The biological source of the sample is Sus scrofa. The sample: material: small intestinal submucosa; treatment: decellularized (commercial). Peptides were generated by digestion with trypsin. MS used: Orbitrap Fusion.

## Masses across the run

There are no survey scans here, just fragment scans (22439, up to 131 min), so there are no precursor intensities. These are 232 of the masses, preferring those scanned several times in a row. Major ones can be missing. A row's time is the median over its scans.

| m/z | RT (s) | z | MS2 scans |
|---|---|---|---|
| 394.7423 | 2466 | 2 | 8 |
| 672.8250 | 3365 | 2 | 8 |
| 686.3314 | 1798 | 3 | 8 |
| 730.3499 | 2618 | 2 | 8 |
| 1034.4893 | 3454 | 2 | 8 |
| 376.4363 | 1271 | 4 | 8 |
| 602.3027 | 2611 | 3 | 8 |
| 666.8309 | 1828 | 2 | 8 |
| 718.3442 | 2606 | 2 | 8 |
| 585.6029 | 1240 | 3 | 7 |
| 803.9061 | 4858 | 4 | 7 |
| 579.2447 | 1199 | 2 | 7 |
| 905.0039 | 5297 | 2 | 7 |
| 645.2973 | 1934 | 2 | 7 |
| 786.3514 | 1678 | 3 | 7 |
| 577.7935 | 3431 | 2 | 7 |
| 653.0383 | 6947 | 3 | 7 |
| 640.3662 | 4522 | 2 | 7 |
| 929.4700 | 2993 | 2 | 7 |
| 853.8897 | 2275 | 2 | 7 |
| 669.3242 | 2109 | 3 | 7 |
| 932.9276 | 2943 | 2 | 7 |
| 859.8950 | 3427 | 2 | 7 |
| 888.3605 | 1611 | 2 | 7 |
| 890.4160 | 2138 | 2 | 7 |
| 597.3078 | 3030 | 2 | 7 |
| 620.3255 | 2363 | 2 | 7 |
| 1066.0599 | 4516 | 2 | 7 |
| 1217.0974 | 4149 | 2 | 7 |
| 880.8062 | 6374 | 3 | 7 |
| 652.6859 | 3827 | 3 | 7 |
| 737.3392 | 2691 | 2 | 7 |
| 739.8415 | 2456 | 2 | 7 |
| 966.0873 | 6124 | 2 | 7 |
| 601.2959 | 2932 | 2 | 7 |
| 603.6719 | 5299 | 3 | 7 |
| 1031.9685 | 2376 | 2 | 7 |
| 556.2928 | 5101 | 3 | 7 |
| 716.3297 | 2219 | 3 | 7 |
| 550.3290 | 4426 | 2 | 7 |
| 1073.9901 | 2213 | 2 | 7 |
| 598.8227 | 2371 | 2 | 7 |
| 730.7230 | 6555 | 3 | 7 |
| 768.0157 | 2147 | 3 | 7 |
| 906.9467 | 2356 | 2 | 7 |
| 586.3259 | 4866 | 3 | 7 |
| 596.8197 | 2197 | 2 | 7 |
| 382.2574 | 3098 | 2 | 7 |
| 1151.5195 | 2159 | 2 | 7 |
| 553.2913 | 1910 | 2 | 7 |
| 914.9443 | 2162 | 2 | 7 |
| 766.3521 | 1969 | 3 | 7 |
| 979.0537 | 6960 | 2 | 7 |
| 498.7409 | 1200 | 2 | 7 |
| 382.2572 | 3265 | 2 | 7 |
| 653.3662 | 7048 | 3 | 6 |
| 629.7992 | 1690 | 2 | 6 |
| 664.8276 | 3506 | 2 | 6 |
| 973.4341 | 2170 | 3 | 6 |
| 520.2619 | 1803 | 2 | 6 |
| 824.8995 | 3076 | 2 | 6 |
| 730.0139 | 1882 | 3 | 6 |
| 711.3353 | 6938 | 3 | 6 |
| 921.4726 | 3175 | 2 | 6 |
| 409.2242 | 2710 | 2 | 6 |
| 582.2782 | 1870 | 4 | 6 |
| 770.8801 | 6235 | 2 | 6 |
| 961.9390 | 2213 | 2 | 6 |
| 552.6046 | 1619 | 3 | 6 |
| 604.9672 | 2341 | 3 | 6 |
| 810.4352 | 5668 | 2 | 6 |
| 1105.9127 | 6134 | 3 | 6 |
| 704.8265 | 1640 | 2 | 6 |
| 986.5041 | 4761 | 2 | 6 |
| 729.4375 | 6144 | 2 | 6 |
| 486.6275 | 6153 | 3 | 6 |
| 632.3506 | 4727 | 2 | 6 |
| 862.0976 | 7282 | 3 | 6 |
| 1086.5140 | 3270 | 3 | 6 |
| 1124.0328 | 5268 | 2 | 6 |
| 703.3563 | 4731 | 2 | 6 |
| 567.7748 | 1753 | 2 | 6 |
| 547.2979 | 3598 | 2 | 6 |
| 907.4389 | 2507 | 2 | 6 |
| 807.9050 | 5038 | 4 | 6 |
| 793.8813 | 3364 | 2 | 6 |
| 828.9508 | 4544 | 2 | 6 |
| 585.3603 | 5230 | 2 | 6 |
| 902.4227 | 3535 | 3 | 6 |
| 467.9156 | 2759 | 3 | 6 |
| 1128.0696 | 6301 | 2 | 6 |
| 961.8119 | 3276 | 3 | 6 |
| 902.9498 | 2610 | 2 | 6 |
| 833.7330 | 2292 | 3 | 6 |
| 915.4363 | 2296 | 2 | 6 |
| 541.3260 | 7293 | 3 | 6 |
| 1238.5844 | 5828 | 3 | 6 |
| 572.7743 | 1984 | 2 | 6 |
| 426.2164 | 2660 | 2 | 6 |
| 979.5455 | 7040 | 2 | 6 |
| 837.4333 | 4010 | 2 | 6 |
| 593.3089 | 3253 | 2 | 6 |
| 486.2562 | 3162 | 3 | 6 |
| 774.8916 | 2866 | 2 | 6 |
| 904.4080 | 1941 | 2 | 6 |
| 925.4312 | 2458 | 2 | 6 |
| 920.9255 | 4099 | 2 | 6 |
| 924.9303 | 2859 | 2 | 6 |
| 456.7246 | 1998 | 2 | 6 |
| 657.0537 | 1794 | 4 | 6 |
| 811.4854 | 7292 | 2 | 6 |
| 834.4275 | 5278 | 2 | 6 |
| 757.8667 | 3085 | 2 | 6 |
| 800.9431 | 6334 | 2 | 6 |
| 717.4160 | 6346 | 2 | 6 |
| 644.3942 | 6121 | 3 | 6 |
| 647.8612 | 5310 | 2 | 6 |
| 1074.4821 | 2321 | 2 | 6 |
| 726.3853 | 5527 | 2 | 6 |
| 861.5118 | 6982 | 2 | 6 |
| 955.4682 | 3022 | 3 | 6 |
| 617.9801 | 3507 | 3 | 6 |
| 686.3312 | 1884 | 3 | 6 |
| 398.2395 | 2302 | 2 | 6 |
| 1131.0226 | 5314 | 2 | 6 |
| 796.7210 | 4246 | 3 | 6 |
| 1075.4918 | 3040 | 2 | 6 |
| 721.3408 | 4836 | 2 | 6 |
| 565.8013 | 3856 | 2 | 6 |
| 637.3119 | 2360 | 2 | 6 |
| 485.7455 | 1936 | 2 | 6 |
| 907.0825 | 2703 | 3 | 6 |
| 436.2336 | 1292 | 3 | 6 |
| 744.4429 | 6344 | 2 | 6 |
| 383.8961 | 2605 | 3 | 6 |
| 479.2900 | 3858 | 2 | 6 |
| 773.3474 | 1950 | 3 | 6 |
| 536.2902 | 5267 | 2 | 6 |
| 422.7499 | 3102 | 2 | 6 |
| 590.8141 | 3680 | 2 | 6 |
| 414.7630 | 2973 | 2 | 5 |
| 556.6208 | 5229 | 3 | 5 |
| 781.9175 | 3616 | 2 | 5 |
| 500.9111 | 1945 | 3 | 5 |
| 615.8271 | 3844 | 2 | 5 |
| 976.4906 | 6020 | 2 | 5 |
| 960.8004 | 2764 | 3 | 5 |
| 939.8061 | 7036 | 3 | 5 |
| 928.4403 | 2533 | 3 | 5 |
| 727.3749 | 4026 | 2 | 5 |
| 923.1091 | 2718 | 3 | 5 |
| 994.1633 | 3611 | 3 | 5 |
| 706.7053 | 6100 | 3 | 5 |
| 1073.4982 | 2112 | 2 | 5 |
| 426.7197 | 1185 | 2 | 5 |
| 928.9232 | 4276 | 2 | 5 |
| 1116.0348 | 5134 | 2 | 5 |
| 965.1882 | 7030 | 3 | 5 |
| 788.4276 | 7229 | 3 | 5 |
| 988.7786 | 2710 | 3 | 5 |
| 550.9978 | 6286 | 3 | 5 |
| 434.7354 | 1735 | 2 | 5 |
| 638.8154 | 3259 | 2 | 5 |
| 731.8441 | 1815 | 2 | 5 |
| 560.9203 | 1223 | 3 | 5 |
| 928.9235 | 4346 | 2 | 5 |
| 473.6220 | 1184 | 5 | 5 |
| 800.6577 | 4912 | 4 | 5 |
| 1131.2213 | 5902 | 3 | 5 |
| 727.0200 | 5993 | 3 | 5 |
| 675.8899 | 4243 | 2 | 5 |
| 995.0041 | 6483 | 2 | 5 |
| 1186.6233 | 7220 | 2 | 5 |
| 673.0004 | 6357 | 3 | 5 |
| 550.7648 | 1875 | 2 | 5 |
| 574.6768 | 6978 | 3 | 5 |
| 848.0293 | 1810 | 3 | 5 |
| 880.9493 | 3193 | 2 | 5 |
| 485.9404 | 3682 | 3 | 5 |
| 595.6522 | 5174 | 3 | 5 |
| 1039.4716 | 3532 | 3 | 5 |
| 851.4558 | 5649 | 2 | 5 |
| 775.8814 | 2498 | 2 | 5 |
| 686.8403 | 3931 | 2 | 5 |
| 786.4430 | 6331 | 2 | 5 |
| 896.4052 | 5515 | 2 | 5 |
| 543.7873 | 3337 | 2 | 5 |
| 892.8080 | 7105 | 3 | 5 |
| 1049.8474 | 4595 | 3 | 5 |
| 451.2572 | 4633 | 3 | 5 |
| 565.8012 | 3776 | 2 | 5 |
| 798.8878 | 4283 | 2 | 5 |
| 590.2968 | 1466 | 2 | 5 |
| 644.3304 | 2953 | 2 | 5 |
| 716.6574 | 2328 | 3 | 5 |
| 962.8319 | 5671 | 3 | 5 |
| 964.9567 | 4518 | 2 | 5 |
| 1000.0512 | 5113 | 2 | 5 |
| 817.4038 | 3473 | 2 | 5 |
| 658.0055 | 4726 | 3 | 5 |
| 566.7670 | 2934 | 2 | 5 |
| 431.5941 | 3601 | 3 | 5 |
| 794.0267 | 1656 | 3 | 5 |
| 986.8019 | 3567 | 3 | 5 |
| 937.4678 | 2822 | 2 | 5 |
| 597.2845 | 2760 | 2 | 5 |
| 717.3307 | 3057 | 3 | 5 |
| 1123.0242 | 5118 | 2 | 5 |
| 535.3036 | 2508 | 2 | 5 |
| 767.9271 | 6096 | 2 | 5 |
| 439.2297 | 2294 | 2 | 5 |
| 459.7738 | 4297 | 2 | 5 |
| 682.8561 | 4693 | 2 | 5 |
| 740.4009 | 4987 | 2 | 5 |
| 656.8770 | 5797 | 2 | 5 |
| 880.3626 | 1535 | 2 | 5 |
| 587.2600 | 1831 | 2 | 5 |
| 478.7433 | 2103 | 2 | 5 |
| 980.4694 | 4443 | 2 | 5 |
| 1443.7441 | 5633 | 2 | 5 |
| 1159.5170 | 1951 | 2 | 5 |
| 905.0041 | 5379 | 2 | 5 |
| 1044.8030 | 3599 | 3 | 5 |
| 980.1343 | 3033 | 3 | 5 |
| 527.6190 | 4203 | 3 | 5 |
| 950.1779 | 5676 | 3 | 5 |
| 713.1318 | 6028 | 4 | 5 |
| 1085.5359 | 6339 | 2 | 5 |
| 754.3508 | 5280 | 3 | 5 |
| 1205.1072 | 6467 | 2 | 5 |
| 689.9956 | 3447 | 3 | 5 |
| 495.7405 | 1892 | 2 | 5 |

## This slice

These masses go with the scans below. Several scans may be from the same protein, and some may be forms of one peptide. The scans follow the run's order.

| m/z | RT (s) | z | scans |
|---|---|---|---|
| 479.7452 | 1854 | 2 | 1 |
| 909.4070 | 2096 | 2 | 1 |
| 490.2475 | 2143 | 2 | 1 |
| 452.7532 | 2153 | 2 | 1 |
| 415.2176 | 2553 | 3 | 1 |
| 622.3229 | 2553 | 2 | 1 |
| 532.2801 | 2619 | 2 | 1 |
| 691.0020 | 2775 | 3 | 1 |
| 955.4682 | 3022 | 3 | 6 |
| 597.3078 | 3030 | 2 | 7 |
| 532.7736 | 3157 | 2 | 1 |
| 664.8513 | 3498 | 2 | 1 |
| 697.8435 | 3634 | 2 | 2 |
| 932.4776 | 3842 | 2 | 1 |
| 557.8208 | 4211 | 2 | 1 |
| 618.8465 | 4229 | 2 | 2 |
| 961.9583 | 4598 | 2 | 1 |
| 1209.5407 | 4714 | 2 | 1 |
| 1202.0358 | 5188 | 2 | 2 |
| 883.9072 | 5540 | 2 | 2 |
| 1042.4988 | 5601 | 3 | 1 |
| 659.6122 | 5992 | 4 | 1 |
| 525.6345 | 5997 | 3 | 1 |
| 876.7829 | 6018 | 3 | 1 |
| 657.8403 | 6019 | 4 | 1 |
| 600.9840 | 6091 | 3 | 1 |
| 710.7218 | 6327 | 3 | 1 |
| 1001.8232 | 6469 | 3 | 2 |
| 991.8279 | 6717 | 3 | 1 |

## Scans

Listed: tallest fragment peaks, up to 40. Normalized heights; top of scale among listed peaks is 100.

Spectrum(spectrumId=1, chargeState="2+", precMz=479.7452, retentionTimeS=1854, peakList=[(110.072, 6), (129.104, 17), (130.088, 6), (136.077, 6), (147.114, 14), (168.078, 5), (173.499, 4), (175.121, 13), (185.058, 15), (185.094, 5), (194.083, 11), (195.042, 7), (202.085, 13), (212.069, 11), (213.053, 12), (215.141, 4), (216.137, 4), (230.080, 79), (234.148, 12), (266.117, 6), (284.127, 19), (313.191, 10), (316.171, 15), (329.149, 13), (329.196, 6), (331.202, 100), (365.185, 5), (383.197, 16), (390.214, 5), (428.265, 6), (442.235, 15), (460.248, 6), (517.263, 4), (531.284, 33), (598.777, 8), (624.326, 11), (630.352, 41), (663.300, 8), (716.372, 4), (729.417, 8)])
Suggested sequence: DNVVAEPSK
P(correct): 0.99
Peak identities:
- 129.10: y1-H2O
- 130.09: y1-NH3
- 147.11: y1
- 185.09: int. PS
- 202.09: a2
- 212.07: b2-H2O
- 213.05: b2-NH3
- 216.14: y2-H2O
- 230.08: b2
- 234.15: y2
- 313.19: y3-H2O
- 329.15: b3
- 331.20: y3
- 442.24: y4-H2O
- 460.25: y4
- 531.28: y5
- 630.35: y6
- 729.42: y7

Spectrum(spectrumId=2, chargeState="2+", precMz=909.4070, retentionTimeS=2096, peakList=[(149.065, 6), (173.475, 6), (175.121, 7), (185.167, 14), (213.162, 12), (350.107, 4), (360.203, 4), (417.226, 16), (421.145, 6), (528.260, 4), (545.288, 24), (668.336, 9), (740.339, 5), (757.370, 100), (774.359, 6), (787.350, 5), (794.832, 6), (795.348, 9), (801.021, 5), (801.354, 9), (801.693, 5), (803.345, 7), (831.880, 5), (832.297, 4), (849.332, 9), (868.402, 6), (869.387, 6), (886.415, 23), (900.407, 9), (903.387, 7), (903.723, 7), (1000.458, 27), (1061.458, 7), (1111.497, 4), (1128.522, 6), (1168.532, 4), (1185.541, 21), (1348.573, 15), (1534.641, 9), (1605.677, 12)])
Suggested sequence: LVAGEM[+31.9898]GQNEPDQGGQR
P(correct): 0.90
Peak identities:
- 175.12: y1
- 185.17: a2
- 213.16: b2
- 350.11: int. GEM[+31.9898]
- 360.20: y3
- 417.23: y4
- 421.15: int. AGEM[+31.9898]
- 528.26: y5-NH3
- 545.29: y5
- 740.34: y7-NH3
- 757.37: y7
- 794.83: y15-NH3++
- 801.35: b8-NH3
- 803.35: y15++
- 868.40: y8-H2O
- 869.39: y8-NH3
- 886.42: y8
- 900.41: parent-H2O++
- 1000.46: y9
- 1111.50: y10-NH3
- 1128.52: y10
- 1185.54: y11
- 1348.57: y12
- 1534.64: y14
- 1605.68: y15

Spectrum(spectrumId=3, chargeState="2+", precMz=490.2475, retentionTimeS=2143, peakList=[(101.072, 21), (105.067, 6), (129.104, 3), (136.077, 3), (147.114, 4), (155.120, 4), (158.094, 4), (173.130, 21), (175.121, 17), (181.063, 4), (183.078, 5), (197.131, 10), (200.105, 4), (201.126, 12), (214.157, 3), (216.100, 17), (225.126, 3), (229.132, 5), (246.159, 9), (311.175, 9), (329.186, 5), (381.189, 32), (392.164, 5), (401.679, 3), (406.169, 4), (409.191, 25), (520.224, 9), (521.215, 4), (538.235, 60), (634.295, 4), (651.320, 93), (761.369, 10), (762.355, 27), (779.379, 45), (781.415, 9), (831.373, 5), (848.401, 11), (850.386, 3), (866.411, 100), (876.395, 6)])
Suggested sequence: ISQLEM[+31.9898]AR
P(correct): 0.90
Peak identities:
- 101.07: immonium Q
- 158.09: y1-NH3
- 173.13: a2
- 175.12: y1
- 201.13: b2
- 216.10: int. SQ
- 229.13: y2-NH3
- 246.16: y2
- 311.18: b3-H2O
- 329.19: b3
- 381.19: y6-H2O++
- 392.16: y3-NH3
- 406.17: int. LEM[+31.9898]
- 409.19: y3
- 520.22: y4-H2O
- 538.24: y4
- 634.30: y5-NH3
- 651.32: y5
- 761.37: y6-H2O
- 762.36: y6-NH3
- 779.38: y6
- 848.40: y7-H2O
- 866.41: y7

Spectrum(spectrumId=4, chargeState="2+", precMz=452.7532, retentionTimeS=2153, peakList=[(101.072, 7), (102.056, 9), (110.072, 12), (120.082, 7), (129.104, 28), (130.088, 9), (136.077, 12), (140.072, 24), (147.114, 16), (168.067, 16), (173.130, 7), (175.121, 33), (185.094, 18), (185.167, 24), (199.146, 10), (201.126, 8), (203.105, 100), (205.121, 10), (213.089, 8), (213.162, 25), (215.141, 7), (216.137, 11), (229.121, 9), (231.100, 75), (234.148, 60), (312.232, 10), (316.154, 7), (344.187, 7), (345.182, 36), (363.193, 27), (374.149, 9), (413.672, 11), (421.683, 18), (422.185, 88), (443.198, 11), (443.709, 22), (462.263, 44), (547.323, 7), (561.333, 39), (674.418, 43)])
Suggested sequence: TEIVVESK
P(correct): 0.99
Peak identities:
- 102.06: immonium E
- 129.10: y1-H2O
- 130.09: y1-NH3
- 147.11: y1
- 185.17: int. IV-CO
- 199.15: int. VV
- 201.13: int. VE-CO
- 203.11: a2
- 213.09: b2-H2O
- 213.16: int. IV
- 216.14: y2-H2O
- 229.12: int. VE
- 231.10: b2
- 234.15: y2
- 312.23: int. IVV
- 316.15: int. VES
- 344.19: b3
- 345.18: y3-H2O
- 363.19: y3
- 462.26: y4
- 561.33: y5
- 674.42: y6

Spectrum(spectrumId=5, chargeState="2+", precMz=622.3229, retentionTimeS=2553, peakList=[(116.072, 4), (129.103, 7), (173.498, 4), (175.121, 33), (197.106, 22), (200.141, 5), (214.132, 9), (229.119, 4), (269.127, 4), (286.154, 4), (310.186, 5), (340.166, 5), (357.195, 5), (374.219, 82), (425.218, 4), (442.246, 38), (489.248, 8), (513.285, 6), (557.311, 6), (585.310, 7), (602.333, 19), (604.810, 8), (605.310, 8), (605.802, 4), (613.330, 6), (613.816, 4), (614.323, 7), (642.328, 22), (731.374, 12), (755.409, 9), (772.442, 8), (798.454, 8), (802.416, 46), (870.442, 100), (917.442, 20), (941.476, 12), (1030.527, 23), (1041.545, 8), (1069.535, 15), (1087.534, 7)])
Suggested sequence: GRLDAELDAQR
P(correct): 0.99
Peak identities:
- 175.12: y1
- 197.11: b2-NH3
- 214.13: b2
- 229.12: int. LD
- 286.15: y2-NH3
- 357.20: y3-NH3
- 374.22: y3
- 425.22: b4-NH3
- 442.25: b4
- 489.25: y4
- 513.29: b5
- 585.31: y5-NH3
- 602.33: y5
- 613.33: parent-H2O++
- 613.82: parent-NH3++
- 642.33: b6
- 731.37: y6
- 755.41: b7
- 802.42: y7
- 870.44: b8
- 917.44: y8
- 941.48: b9
- 1030.53: y9
- 1041.55: a10
- 1069.54: b10

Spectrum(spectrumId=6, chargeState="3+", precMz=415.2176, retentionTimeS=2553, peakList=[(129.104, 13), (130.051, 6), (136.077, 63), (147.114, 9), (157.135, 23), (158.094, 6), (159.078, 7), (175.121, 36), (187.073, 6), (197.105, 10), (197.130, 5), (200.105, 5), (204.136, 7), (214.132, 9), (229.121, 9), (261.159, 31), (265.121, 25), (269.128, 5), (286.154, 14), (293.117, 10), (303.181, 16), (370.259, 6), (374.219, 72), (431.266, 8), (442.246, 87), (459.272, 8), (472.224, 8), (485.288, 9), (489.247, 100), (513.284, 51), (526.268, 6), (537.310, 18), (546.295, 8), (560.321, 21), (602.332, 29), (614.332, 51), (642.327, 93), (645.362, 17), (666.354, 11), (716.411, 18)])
The same neutral mass as scan 5, in a different charge state and at about the same time. The peaks in common include that scan's b2, b4, b5, b6, y1, y3, y4 and y5.
Suggested sequence: GRLDAELDAQR
P(correct): 0.99
Peak identities:
- 158.09: y1-NH3
- 159.08: int. DA-CO
- 175.12: y1
- 187.07: int. DA
- 197.11: b2-NH3
- 200.11: int. AQ
- 214.13: b2
- 229.12: int. LD
- 286.15: y2-NH3
- 303.18: y2
- 374.22: y3
- 442.25: b4
- 472.22: y4-NH3
- 485.29: a5
- 489.25: y4
- 513.28: b5
- 526.27: b10-H2O++
- 602.33: y5
- 614.33: a6
- 642.33: b6

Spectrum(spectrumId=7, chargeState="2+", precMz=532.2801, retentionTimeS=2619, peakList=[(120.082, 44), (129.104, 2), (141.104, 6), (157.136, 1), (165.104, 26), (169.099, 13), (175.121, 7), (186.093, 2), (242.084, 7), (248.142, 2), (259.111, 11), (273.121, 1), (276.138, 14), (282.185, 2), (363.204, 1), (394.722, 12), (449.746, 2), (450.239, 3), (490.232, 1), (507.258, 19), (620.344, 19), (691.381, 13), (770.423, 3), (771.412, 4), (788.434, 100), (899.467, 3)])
Suggested sequence: FQPAIGSTSR
P(correct): 0.99
Peak identities:
- 120.08: immonium F
- 141.10: int. PA-CO
- 169.10: int. PA
- 175.12: y1
- 248.14: a2
- 259.11: b2-NH3
- 276.14: b2
- 282.19: int. PAI
- 363.20: y3
- 394.72: y8++
- 449.75: y9-H2O++
- 450.24: y4
- 490.23: y5-NH3
- 507.26: y5
- 620.34: y6
- 691.38: y7
- 770.42: y8-H2O
- 771.41: y8-NH3
- 788.43: y8
- 899.47: y9-NH3

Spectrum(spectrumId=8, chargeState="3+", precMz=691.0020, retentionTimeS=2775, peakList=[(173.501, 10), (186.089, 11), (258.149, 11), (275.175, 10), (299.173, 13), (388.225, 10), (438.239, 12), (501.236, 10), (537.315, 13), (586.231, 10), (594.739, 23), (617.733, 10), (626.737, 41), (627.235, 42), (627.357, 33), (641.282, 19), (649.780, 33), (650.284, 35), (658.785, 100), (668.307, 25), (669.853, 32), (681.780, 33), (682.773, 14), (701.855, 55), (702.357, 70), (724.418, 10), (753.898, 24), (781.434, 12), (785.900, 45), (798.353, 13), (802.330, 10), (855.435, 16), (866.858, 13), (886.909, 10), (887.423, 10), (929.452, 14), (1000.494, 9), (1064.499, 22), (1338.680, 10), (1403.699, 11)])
Suggested sequence: LGQSDPAPLQHQM[+15.9949]DVYQK
P(correct): 0.90
Peak identities:
- 258.15: y2-NH3
- 275.18: y2
- 299.17: b3
- 438.24: y3
- 501.24: b5
- 537.32: y4
- 669.85: y11-CH4SO++
- 701.86: y11++
- 702.36: y11++ 13C
- 753.90: y13-CH4SO++
- 785.90: y13++
- 1000.49: y8-CH4SO
- 1064.50: y8

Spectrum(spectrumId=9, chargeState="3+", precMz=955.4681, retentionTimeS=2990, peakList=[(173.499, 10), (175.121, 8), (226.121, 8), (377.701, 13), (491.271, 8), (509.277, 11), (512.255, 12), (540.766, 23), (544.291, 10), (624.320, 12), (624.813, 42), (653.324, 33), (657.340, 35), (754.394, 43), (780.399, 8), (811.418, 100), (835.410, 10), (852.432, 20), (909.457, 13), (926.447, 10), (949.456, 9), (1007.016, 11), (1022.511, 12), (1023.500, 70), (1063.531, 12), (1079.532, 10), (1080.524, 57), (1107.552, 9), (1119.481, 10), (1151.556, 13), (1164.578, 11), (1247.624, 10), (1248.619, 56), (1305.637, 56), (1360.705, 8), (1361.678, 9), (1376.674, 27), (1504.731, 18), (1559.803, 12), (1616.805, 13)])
Suggested sequence: no confident match

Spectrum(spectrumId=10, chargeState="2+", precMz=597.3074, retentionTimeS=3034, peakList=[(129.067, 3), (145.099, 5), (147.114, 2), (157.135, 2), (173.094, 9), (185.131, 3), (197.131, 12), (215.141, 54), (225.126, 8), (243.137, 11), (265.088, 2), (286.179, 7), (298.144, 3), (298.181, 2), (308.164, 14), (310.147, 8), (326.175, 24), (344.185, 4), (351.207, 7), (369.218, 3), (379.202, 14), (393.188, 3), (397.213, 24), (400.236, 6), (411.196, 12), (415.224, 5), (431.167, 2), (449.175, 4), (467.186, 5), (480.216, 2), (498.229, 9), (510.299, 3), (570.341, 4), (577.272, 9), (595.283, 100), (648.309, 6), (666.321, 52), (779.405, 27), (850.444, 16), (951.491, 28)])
Suggested sequence: unknown

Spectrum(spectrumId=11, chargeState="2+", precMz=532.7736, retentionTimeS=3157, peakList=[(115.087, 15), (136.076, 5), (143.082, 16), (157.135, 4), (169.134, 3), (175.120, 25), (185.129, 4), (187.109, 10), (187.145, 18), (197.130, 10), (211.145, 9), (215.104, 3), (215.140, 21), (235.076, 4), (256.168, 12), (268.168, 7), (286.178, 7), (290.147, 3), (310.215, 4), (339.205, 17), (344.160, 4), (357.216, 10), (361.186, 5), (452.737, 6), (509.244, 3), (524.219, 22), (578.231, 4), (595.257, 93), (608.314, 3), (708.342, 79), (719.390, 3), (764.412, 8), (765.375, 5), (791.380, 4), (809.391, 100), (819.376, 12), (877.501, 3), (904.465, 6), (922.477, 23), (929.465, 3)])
Suggested sequence: AALTLAM[+31.9898]ADR
P(correct): 0.90
Peak identities:
- 115.09: a2
- 143.08: b2
- 157.14: int. AL-CO
- 175.12: y1
- 185.13: int. AL
- 187.15: int. LT-CO
- 197.13: int. LT-H2O
- 215.14: int. LT
- 235.08: int. AM[+31.9898]
- 256.17: b3
- 268.17: int. ALT-H2O
- 286.18: int. ALT
- 290.15: y2
- 339.21: b4-H2O
- 344.16: y3-NH3
- 357.22: b4
- 361.19: y3
- 452.74: y8-H2O++
- 524.22: y4
- 578.23: y5-NH3
- 595.26: y5
- 708.34: y6
- 791.38: y7-H2O
- 809.39: y7
- 904.47: y8-H2O
- 922.48: y8

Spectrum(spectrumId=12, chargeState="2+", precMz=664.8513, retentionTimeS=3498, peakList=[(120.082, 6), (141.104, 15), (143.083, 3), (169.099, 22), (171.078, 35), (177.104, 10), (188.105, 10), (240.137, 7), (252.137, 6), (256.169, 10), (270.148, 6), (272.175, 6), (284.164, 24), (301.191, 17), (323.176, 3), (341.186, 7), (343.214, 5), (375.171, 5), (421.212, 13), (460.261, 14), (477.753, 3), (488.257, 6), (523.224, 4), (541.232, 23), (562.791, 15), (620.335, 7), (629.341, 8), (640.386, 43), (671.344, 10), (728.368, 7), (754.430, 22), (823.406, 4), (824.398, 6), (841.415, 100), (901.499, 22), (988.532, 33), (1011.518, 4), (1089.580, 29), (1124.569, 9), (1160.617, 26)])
Suggested sequence: APATSFNPSLAPR
P(correct): 0.99
Peak identities:
- 120.08: immonium F
- 141.10: a2
- 169.10: b2
- 240.14: b3
- 252.14: int. PAT-H2O
- 270.15: int. PAT
- 272.18: y2
- 323.18: b4-H2O
- 341.19: b4
- 343.21: y3
- 620.34: y12-H2O++
- 629.34: y12++
- 640.39: y6
- 754.43: y7
- 901.50: y8
- 988.53: y9
- 1089.58: y10
- 1160.62: y11

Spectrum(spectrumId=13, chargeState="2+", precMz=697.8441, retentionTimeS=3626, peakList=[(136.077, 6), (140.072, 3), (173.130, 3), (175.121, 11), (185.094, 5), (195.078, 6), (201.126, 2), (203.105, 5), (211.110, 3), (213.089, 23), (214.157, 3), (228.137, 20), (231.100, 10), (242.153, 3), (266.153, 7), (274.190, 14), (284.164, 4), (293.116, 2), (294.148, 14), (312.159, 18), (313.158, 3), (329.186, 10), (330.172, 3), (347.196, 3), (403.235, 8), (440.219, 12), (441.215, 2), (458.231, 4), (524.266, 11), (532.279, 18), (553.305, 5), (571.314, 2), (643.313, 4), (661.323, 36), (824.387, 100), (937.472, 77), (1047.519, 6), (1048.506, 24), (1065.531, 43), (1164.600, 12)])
Suggested sequence: ETVQLYEEEVR
P(correct): 0.99
Peak identities:
- 136.08: immonium Y
- 173.13: int. TV-CO
- 175.12: y1
- 201.13: int. TV
- 203.11: a2
- 213.09: b2-H2O
- 214.16: int. QL-CO
- 228.14: int. VQ
- 231.10: b2
- 242.15: int. QL
- 274.19: y2
- 293.12: int. YE
- 312.16: b3-H2O
- 329.19: int. TVQ
- 330.17: b3
- 403.24: y3
- 440.22: b4-H2O
- 458.23: b4
- 524.27: y8-H2O++
- 532.28: y4
- 553.31: b5-H2O
- 571.31: b5
- 643.31: y5-H2O
- 661.32: y5
- 824.39: y6
- 937.47: y7
- 1047.52: y8-H2O
- 1048.51: y8-NH3
- 1065.53: y8
- 1164.60: y9

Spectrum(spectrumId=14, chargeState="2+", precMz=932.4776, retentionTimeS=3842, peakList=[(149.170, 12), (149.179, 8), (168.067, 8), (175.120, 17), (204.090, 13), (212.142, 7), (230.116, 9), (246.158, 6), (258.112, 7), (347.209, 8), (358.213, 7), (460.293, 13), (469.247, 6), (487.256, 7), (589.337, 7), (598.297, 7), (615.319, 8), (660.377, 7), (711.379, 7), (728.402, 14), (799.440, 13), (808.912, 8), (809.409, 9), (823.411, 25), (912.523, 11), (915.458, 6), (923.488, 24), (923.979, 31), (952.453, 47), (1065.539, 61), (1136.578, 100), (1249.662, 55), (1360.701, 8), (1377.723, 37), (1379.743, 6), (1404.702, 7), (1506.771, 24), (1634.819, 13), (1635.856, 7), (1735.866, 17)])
Suggested sequence: KTQEQLALEM[+31.9898]AELTAR
P(correct): 0.90
Peak identities:
- 175.12: y1
- 212.14: b2-H2O
- 230.12: int. TQ
- 246.16: y2
- 258.11: int. QE
- 347.21: y3
- 358.21: b3
- 460.29: y4
- 469.25: b4-H2O
- 487.26: b4
- 589.34: y5
- 598.30: b5-NH3
- 615.32: b5
- 660.38: y6
- 711.38: b6-NH3
- 728.40: b6
- 799.44: b7
- 808.91: y14-H2O++
- 809.41: y14-NH3++
- 823.41: y7
- 912.52: b8
- 923.49: parent-H2O++
- 923.98: parent-NH3++
- 952.45: y8
- 1065.54: y9
- 1136.58: y10
- 1249.66: y11
- 1360.70: y12-NH3
- 1377.72: y12
- 1506.77: y13
- 1634.82: y14
- 1735.87: y15

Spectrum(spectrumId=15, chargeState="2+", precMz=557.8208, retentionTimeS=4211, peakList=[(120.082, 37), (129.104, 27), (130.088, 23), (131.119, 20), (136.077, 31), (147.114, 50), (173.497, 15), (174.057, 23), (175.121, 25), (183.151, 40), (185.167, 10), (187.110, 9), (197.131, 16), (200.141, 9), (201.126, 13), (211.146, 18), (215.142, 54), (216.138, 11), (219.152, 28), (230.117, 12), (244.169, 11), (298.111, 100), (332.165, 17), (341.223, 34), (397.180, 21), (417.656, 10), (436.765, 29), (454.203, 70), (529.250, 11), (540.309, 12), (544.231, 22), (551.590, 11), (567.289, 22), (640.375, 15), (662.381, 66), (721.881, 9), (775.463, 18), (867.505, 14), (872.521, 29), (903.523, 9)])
Suggested sequence: EIPISLEVSK
P(correct): 0.99
Peak identities:
- 129.10: y1-H2O
- 130.09: y1-NH3
- 147.11: y1
- 215.14: a2
- 216.14: y2-H2O
- 436.77: y8++
- 540.31: b5
- 662.38: y6
- 775.46: y7
- 872.52: y8

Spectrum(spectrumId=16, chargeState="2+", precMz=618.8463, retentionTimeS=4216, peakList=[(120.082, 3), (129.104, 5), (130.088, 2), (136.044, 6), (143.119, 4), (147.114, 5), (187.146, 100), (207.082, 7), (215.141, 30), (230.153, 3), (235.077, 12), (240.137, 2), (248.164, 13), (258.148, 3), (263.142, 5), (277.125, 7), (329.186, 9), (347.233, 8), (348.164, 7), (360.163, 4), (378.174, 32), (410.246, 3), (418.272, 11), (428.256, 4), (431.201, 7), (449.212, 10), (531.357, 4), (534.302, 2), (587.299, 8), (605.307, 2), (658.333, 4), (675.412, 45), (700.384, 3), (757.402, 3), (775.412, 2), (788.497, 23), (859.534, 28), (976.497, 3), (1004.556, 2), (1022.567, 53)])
Suggested sequence: TLM[+31.9898]ALGSLAVTK
P(correct): 0.90
Peak identities:
- 129.10: y1-H2O
- 130.09: y1-NH3
- 147.11: y1
- 187.15: a2
- 207.08: int. M[+31.9898]A-CO
- 215.14: b2
- 230.15: y2-H2O
- 235.08: int. M[+31.9898]A
- 240.14: int. LGS-H2O
- 248.16: y2
- 258.15: int. LGS
- 277.13: int. LM[+31.9898]
- 329.19: int. ALGS
- 347.23: y3
- 348.16: int. LM[+31.9898]A
- 360.16: b3-H2O
- 378.17: b3
- 418.27: y4
- 431.20: b4-H2O
- 449.21: b4
- 531.36: y5
- 675.41: y7
- 788.50: y8
- 859.53: y9
- 1004.56: y10-H2O
- 1022.57: y10

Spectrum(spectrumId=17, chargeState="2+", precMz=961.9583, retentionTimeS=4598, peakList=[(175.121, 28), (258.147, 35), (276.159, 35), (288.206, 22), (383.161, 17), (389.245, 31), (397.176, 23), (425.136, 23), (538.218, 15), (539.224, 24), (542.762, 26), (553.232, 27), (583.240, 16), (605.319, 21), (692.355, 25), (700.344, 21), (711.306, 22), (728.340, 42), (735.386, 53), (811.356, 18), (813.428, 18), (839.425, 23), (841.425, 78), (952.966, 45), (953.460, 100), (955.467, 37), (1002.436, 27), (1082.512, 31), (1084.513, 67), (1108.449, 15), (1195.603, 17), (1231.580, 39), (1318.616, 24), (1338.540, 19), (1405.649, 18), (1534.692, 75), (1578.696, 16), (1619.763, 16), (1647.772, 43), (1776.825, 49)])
Suggested sequence: RDNENVINEFSSELEK
P(correct): 0.99
Peak identities:
- 258.15: y2-H2O
- 276.16: y2
- 389.25: y3
- 542.76: b9++
- 605.32: y5
- 692.36: y6
- 700.34: a6
- 711.31: b6-NH3
- 728.34: b6
- 813.43: a7
- 839.43: y7
- 841.43: b7
- 952.97: parent-H2O++
- 953.46: parent-NH3++
- 955.47: b8
- 1082.51: y9
- 1084.51: b9
- 1195.60: y10
- 1231.58: b10
- 1318.62: b11
- 1405.65: b12
- 1534.69: b13
- 1647.77: b14
- 1776.83: b15

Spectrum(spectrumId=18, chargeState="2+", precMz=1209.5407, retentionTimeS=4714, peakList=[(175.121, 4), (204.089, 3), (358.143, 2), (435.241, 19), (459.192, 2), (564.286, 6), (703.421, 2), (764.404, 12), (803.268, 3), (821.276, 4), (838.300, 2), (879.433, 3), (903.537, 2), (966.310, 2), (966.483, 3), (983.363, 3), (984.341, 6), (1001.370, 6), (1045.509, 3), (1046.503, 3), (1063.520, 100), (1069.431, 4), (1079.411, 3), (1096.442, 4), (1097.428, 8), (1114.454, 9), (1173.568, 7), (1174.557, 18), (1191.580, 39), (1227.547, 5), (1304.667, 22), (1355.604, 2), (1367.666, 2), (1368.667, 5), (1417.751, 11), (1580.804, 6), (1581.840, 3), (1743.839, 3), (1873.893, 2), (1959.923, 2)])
Suggested sequence: NGGETSEM[+31.9898]YLIQPSDSIEPYR
P(correct): 0.90
Peak identities:
- 175.12: y1
- 358.14: b4
- 435.24: y3
- 459.19: b5
- 564.29: y4
- 764.40: y6
- 821.28: b8-NH3
- 838.30: b8
- 879.43: y7
- 983.36: b9-H2O
- 984.34: b9-NH3
- 1001.37: b9
- 1045.51: y9-H2O
- 1046.50: y9-NH3
- 1063.52: y9
- 1096.44: b10-H2O
- 1097.43: b10-NH3
- 1114.45: b10
- 1173.57: y10-H2O
- 1174.56: y10-NH3
- 1191.58: y10
- 1227.55: b11
- 1304.67: y11
- 1355.60: b12
- 1417.75: y12
- 1580.80: y13
- 1743.84: y14
- 1959.92: y16

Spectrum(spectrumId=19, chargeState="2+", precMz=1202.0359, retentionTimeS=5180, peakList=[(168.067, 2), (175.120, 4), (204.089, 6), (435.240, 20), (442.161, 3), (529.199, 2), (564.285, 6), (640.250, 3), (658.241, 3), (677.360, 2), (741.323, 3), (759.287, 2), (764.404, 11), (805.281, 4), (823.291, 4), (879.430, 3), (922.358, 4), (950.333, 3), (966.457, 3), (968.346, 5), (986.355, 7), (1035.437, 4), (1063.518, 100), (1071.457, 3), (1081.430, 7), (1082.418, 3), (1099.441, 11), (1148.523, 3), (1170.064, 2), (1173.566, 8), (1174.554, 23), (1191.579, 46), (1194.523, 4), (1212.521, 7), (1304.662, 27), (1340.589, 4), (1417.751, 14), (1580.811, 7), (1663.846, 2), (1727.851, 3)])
Against scan 18, this peptide measures about 15.01 Da lighter. Shared peaks include that scan's y4, y6, y7, y9, y10, y11, y12 and y13. Shifted by that mass: that scan's b8 to 823.29, b9 to 986.36, b10 to 1099.44, b11 to 1212.52, b12 to 1340.59.
Suggested sequence: N[+0.9840]GGETSEM[+15.9949]YLIQPSDSIEPYR
P(correct): 0.98
Peak identities:
- 175.12: y1
- 435.24: y3
- 442.16: b5-H2O
- 529.20: b6-H2O
- 564.29: y4
- 658.24: b7-H2O
- 759.29: b8-CH4SO
- 764.40: y6
- 805.28: b8-H2O
- 823.29: b8
- 879.43: y7
- 922.36: b9-CH4SO
- 966.46: y8
- 968.35: b9-H2O
- 986.36: b9
- 1035.44: b10-CH4SO
- 1063.52: y9
- 1081.43: b10-H2O
- 1082.42: b10-NH3
- 1099.44: b10
- 1148.52: b11-CH4SO
- 1173.57: y10-H2O
- 1174.55: y10-NH3
- 1191.58: y10
- 1194.52: b11-H2O
- 1212.52: b11
- 1304.66: y11
- 1340.59: b12
- 1417.75: y12
- 1580.81: y13
- 1663.85: y14-CH4SO
- 1727.85: y14

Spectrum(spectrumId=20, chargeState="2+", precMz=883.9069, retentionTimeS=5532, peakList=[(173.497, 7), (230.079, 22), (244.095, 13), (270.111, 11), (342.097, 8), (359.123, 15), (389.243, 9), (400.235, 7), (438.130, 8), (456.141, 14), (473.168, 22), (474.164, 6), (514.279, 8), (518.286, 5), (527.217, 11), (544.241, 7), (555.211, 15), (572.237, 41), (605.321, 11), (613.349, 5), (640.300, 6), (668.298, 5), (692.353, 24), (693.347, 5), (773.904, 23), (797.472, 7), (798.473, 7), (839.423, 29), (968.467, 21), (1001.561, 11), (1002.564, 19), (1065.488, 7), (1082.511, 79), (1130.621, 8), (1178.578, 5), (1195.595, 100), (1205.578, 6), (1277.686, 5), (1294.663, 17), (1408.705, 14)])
Relative to scan 17, the neutral mass is about 156.10 Da lighter. Recurring here: scan 17's y3, y5, y6, y7, y9 and y10. Shifted by that mass: scan 17's b6 to 572.24 (b5 here).
Suggested sequence: DNENVINEFSSELEK
P(correct): 0.99
Peak identities:
- 230.08: b2
- 244.10: int. NE
- 342.10: b3-NH3
- 359.12: b3
- 389.24: y3
- 456.14: b4-NH3
- 473.17: b4
- 518.29: y4
- 544.24: a5
- 555.21: b5-NH3
- 572.24: b5
- 605.32: y5
- 668.30: b6-NH3
- 692.35: y6
- 839.42: y7
- 968.47: y8
- 1065.49: y9-NH3
- 1082.51: y9
- 1178.58: y10-NH3
- 1195.60: y10
- 1294.66: y11
- 1408.71: y12
Looks chimeric with: FAPGDFQGFALVNPQR/2 at m/z 882.44, with y3 400.24, y4 514.28, y5 613.35, y7 797.47, y9 1001.56

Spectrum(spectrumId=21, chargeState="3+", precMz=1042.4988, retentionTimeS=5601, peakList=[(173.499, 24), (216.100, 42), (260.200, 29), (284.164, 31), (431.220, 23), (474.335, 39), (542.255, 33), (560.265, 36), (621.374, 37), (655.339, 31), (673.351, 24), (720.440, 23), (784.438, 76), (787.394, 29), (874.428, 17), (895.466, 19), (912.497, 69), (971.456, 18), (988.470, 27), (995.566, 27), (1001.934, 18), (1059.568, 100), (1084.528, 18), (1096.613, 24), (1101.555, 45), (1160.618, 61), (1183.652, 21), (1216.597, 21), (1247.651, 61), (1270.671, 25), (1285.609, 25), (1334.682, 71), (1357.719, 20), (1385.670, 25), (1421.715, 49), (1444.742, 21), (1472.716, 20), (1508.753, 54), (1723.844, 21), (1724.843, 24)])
Suggested sequence: TSIEELNSNIDSVSQSSSSTFQYM[+15.9949]TLLK
P(correct): 0.99
Peak identities:
- 216.10: int. SQ
- 260.20: y2
- 284.16: b3-H2O
- 431.22: b4
- 474.34: y4
- 542.26: b5-H2O
- 560.27: b5
- 621.37: y5
- 655.34: b6-H2O
- 673.35: b6
- 720.44: y6-CH4SO
- 784.44: y6
- 787.39: b7
- 874.43: b8
- 895.47: y7-NH3
- 912.50: y7
- 988.47: b9
- 995.57: y8-CH4SO
- 1059.57: y8
- 1084.53: b10-NH3
- 1096.61: y9-CH4SO
- 1101.56: b10
- 1160.62: y9
- 1183.65: y10-CH4SO
- 1247.65: y10
- 1285.61: b12-H2O
- 1334.68: y11
- 1357.72: y12-CH4SO
- 1385.67: b13-NH3
- 1421.72: y12
- 1444.74: y13-CH4SO
- 1508.75: y13
- 1723.84: y15
- 1724.84: y15 13C

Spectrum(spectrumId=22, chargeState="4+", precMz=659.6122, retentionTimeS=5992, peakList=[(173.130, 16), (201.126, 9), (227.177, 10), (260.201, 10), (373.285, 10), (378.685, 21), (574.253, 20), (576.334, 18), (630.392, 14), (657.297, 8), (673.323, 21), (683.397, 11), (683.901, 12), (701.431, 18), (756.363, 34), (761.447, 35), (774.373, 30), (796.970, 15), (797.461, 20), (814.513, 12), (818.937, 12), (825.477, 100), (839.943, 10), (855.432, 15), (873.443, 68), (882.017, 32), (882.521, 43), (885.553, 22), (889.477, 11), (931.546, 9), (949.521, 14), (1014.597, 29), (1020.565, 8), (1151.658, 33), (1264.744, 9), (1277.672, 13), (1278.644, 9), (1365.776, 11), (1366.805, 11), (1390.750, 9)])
Suggested sequence: SKDDQVTVIGAGVTLHEALAAADLLK
P(correct): 0.99
Peak identities:
- 173.13: int. VT-CO
- 201.13: int. VT
- 227.18: int. LL
- 260.20: y2
- 373.29: y3
- 378.69: b7-H2O++
- 574.25: b5
- 576.33: y11++
- 630.39: y6
- 673.32: b6
- 683.40: y13++
- 683.90: y13++ 13C
- 701.43: y7
- 756.36: b7-H2O
- 761.45: y15++
- 774.37: b7
- 796.97: y16++
- 814.51: y8
- 825.48: y17++
- 855.43: b8-H2O
- 873.44: b8
- 882.02: y18++
- 882.52: y18++ 13C
- 885.55: y9
- 931.55: y19++
- 1014.60: y10
- 1151.66: y11
- 1264.74: y12
- 1365.78: y13

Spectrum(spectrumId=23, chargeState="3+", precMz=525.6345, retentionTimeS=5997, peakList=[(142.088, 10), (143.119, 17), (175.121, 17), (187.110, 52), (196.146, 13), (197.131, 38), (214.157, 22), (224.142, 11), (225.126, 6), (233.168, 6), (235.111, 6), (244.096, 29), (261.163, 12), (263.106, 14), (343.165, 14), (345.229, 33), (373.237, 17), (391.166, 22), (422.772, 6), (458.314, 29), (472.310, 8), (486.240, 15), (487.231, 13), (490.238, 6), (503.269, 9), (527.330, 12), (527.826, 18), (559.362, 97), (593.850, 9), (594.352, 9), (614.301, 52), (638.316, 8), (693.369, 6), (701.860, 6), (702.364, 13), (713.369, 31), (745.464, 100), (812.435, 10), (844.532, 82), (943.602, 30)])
Suggested sequence: QLFDQVVK[+58.0055]TIGLR
P(correct): 0.75
Peak identities:
- 175.12: y1
- 214.16: a2
- 224.14: b2-H2O
- 225.13: b2-NH3
- 233.17: int. LF-CO
- 235.11: int. FD-CO
- 244.10: int. DQ
- 261.16: int. LF
- 263.11: int. FD
- 343.17: int. DQV
- 345.23: y3
- 373.24: y6++
- 391.17: int. FDQ
- 422.77: y7++
- 458.31: y4
- 472.31: y8++
- 486.24: b4-H2O
- 490.24: int. FDQV
- 527.33: y9-H2O++
- 527.83: y9-NH3++
- 559.36: y5
- 593.85: y10++
- 594.35: y10++ 13C
- 614.30: b5-H2O
- 713.37: b6-H2O
- 745.46: y6
- 812.44: b7-H2O
- 844.53: y7
- 943.60: y8

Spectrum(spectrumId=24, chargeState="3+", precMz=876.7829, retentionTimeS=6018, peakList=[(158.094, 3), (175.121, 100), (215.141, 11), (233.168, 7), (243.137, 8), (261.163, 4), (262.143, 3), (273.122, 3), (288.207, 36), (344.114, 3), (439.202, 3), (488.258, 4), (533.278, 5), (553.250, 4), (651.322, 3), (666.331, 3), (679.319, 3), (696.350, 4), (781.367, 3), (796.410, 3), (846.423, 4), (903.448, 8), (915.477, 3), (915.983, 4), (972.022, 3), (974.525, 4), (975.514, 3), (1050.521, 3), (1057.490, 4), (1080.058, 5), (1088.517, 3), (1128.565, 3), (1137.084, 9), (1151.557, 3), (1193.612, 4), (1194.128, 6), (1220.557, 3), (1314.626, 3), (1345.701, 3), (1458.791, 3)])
Suggested sequence: ELINSELSHFLEEIKEQEVVDK
P(correct): 0.90
Peak identities:
- 215.14: a2
- 243.14: b2
- 262.14: y2
- 846.42: y7
- 915.48: y15++
- 915.98: y15++ 13C
- 972.02: y16++
- 974.53: y8
- 1080.06: y18++
- 1128.57: y19-NH3++
- 1137.08: y19++
- 1345.70: y11
- 1458.79: y12

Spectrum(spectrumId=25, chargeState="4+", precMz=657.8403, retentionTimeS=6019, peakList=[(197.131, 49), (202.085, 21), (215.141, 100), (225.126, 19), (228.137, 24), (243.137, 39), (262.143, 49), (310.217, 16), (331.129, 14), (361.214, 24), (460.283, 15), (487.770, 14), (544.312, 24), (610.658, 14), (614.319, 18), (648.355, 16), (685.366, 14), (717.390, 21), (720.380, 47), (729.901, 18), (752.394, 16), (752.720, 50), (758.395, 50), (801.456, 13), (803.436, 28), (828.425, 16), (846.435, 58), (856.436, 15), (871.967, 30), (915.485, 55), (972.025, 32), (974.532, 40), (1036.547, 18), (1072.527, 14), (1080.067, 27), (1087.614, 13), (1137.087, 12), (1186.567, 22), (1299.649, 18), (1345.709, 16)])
Same neutral mass as scan 24, at another charge and at about the same time. Shared peaks include scan 24's y2, y7, y8, y11, y15++, y16++, y18++ and y19++.
Suggested sequence: ELINSELSHFLEEIKEQEVVDK
P(correct): 0.99
Peak identities:
- 202.09: int. NS
- 215.14: a2
- 225.13: b2-H2O
- 228.14: int. IN
- 243.14: b2
- 262.14: y2
- 331.13: int. NSE
- 361.21: y3
- 460.28: y4
- 487.77: y8++
- 544.31: y9++
- 610.66: y15+++
- 648.36: y16+++
- 717.39: y6
- 720.38: y18+++
- 729.90: y12++
- 758.40: y19+++
- 803.44: y13++
- 828.43: y7-H2O
- 846.44: y7
- 871.97: y14++
- 915.49: y15++
- 972.03: y16++
- 974.53: y8
- 1036.55: y17++
- 1080.07: y18++
- 1087.61: y9
- 1137.09: y19++
- 1345.71: y11

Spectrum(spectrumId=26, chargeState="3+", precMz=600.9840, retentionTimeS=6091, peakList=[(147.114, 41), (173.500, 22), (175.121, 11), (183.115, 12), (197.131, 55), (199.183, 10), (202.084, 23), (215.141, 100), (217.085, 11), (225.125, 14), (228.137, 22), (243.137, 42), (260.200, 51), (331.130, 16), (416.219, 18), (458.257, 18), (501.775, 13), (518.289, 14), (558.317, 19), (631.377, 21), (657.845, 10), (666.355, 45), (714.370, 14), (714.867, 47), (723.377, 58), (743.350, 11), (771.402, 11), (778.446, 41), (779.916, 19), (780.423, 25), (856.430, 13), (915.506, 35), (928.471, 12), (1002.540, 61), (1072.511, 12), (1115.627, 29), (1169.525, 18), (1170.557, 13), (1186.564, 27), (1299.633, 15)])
Against scan 24, this peptide measures about 827.40 Da lighter. Recurring here: scan 24's b2. Moved by the same mass, divided by the ion's charge: that scan's y15++ to 501.78 (y8++ here), y16++ to 558.32 (y9++ here), y18++ to 666.36 (y11++ here), y19++ to 723.38 (y12++ here).
Suggested sequence: ELINSELSHFLEEIK
P(correct): 0.99
Peak identities:
- 147.11: y1
- 202.08: int. NS
- 215.14: a2
- 217.09: int. SE
- 225.13: b2-H2O
- 228.14: int. IN
- 243.14: b2
- 260.20: y2
- 331.13: int. NSE
- 458.26: y7++
- 501.78: y8++
- 518.29: y4
- 558.32: y9++
- 631.38: y5
- 657.85: y11-NH3++
- 666.36: y11++
- 714.37: y12-H2O++
- 714.87: y12-NH3++
- 723.38: y12++
- 771.40: y13-NH3++
- 778.45: y6
- 779.92: y13++
- 780.42: y13++ 13C
- 915.51: y7
- 1002.54: y8
- 1115.63: y9

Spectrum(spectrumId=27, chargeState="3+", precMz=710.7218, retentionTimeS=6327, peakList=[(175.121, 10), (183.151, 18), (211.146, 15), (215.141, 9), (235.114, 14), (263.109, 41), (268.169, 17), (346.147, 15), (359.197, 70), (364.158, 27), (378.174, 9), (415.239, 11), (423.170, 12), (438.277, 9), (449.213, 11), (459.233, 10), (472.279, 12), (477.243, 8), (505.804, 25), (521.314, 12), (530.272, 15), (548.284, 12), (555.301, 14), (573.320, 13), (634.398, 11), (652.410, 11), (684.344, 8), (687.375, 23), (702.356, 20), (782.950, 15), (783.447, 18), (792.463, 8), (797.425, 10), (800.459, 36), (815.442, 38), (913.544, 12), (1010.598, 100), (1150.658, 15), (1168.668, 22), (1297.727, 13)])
Suggested sequence: VM[+31.9898]TIAPGLFGTPLLNTLPDK
P(correct): 0.85
Peak identities:
- 183.15: int. PL-CO
- 211.15: int. PL
- 215.14: int. TI
- 235.11: a2
- 263.11: b2
- 268.17: int. PGL
- 346.15: b3-H2O
- 359.20: y3
- 364.16: b3
- 378.17: int. M[+31.9898]TI
- 415.24: int. PGLF
- 438.28: int. PLLN
- 449.21: int. M[+31.9898]TIA
- 459.23: b4-H2O
- 472.28: y4
- 477.24: b4
- 505.80: y9++
- 530.27: b5-H2O
- 548.28: b5
- 652.41: int. PLLNTL
- 684.34: b7-H2O
- 687.38: y6
- 702.36: b7
- 782.95: y15-H2O++
- 783.45: y15-NH3++
- 797.43: b8-H2O
- 800.46: y7
- 815.44: b8
- 913.54: y8
- 1010.60: y9
- 1150.66: y11-H2O
- 1168.67: y11
- 1297.73: y12-H2O

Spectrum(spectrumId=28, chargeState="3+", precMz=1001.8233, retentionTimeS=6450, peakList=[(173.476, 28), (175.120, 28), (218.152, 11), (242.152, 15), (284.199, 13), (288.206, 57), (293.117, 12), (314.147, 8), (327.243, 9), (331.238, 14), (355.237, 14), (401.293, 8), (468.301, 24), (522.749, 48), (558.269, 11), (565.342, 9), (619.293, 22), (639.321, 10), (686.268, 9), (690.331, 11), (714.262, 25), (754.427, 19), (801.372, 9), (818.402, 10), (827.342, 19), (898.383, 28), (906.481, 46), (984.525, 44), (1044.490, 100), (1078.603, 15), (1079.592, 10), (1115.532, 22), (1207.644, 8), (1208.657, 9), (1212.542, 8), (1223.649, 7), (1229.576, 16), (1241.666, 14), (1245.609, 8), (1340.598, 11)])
Suggested sequence: LGLALNYSVFYYEIQNAPEQAC[+47.9847]HLAK
P(correct): 0.40
Peak identities:
- 218.15: y2
- 242.15: int. IQ
- 284.20: b3
- 293.12: int. YE
- 314.15: int. QNA
- 327.24: a4
- 331.24: y3
- 355.24: b4
- 468.30: y4
- 522.75: y9++
- 558.27: y10++
- 565.34: b6-NH3
- 619.29: y5
- 690.33: y6
- 714.26: int. PEQAC[+47.9847]H
- 801.37: y7-NH3
- 818.40: y7
- 1044.49: y9
- 1078.60: b10
- 1115.53: y10
- 1212.54: y11-NH3
- 1223.65: b11-H2O
- 1229.58: y11
- 1241.67: b11
- 1340.60: y12-NH3

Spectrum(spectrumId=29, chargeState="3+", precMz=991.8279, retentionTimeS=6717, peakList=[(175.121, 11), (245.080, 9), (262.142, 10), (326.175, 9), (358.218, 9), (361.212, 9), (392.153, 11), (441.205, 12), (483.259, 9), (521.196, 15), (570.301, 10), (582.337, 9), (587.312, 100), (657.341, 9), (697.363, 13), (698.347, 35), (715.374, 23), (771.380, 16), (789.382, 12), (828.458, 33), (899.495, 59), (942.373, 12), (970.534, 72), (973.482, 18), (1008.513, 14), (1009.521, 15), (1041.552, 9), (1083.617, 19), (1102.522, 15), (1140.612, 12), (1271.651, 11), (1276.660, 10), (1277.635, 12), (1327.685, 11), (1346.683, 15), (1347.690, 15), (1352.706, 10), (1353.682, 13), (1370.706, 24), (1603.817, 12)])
Suggested sequence: ETPFLSNPGTNLVFEDEIAALQPEVDK
P(correct): 0.90
Peak identities:
- 245.08: int. ED
- 262.14: y2
- 326.18: int. PEV
- 358.22: int. PFL
- 361.21: y3
- 392.15: int. FED
- 441.21: int. PEVD
- 483.26: int. PGTNL
- 521.20: int. FEDE
- 570.30: b5-H2O
- 587.31: y5
- 657.34: b6-H2O
- 697.36: y6-H2O
- 698.35: y6-NH3
- 715.37: y6
- 771.38: b7-H2O
- 789.38: b7
- 828.46: y7
- 899.50: y8
- 970.53: y9
- 1083.62: y10
- 1271.65: b12
- 1327.69: y12
- 1352.71: b13-H2O
- 1353.68: b13-NH3
- 1370.71: b13
- 1603.82: y14

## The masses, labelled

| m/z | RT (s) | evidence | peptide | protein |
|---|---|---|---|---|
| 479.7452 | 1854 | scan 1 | DNVVAEPSK | IF rod domain-containing protein (A0A8D1IC22) |
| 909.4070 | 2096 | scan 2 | LVAGEM[+31.9898]GQNEPDQGGQR | HSD17B10 |
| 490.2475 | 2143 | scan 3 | ISQLEM[+31.9898]AR | MSN |
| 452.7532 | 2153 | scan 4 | TEIVVESK | IF rod domain-containing protein (A0A8D1IC22) |
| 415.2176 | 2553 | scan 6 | GRLDAELDAQR | IF rod domain-containing protein (A0A8D1IC22) |
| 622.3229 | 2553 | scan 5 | GRLDAELDAQR | IF rod domain-containing protein (A0A8D1IC22) |
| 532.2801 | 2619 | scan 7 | FQPAIGSTSR | IF rod domain-containing protein (A0A8D1IC22) |
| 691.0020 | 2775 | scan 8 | LGQSDPAPLQHQM[+15.9949]DVYQK | TKT |
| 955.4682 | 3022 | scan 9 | no label | - |
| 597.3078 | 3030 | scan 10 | no label | - |
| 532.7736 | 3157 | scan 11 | AALTLAM[+31.9898]ADR | IF rod domain-containing protein (A0A8D1IC22) |
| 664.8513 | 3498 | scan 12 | APATSFNPSLAPR | IF rod domain-containing protein (A0A8D1IC22) |
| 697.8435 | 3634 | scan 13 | ETVQLYEEEVR | IF rod domain-containing protein (A0A8D1IC22) |
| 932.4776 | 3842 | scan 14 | KTQEQLALEM[+31.9898]AELTAR | MSN |
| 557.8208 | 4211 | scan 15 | EIPISLEVSK | IF rod domain-containing protein (A0A8D1IC22) |
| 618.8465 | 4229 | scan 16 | TLM[+31.9898]ALGSLAVTK | TAGLN |
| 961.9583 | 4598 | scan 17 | RDNENVINEFSSELEK | Fibrinogen beta chain (A0A480TMT6) |
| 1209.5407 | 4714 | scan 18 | NGGETSEM[+31.9898]YLIQPSDSIEPYR | Fibrinogen beta chain (A0A480TMT6) |
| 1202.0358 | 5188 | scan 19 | N[+0.9840]GGETSEM[+15.9949]YLIQPSDSIEPYR | Fibrinogen beta chain (A0A480TMT6) |
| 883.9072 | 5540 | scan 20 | DNENVINEFSSELEK | Fibrinogen beta chain (A0A480TMT6) |
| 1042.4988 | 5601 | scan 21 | TSIEELNSNIDSVSQSSSSTFQYM[+15.9949]TLLK | Fibrinogen beta chain (A0A480TMT6) |
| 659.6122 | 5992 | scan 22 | SKDDQVTVIGAGVTLHEALAAADLLK | TKT |
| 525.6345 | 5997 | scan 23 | QLFDQVVK[+58.0055]TIGLR (uncertain) | MSN, if the peptide is right |
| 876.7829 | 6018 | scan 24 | ELINSELSHFLEEIKEQEVVDK | S100B |
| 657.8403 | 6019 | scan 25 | ELINSELSHFLEEIKEQEVVDK | S100B |
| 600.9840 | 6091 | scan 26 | ELINSELSHFLEEIK | S100B |
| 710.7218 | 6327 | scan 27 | VM[+31.9898]TIAPGLFGTPLLNTLPDK | HSD17B10 |
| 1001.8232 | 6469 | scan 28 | LGLALNYSVFYYEIQNAPEQAC[+47.9847]HLAK (only a guess) | YWHAG, if the peptide is right |
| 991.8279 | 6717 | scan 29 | ETPFLSNPGTNLVFEDEIAALQPEVDK | NT5E |

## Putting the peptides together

- Scans 1, 4, 5, 6, 7, 11, 12, 13 and 15: 8 peptides of IF rod domain-containing protein (A0A8D1IC22). These scans cover residues 107-117, 197-207, 281-290, 363-385, 466-474, 565-574 and 674-681 of its 1561 residues.
- Scans 2 and 27: 2 peptides of 3-hydroxyacyl-CoA dehydrogenase type-2 (HSD17B10, A0A8D1WB63). These scans cover residues 163-179 and 225-244 of its 293 residues.
- Scans 3 and 14: 2 peptides of Moesin (MSN, P26042). These scans cover residues 412-435 of its 577 residues. Scan 23 may belong here too.
- Scans 8 and 22: 2 peptides of Transketolase (TKT, A0A8D2BKD7). These scans cover residues 299-316 and 610-635 of its 735 residues.
- Scans 17, 18, 19, 20 and 21: 4 peptides of Fibrinogen beta chain (A0A480TMT6). These scans cover residues 129-156, 167-182 and 251-271 of its 495 residues.
- Scans 24, 25 and 26: 2 peptides of Protein S100-B (S100B, A0A8W4FCZ9). These scans cover residues 94-115 of its 151 residues.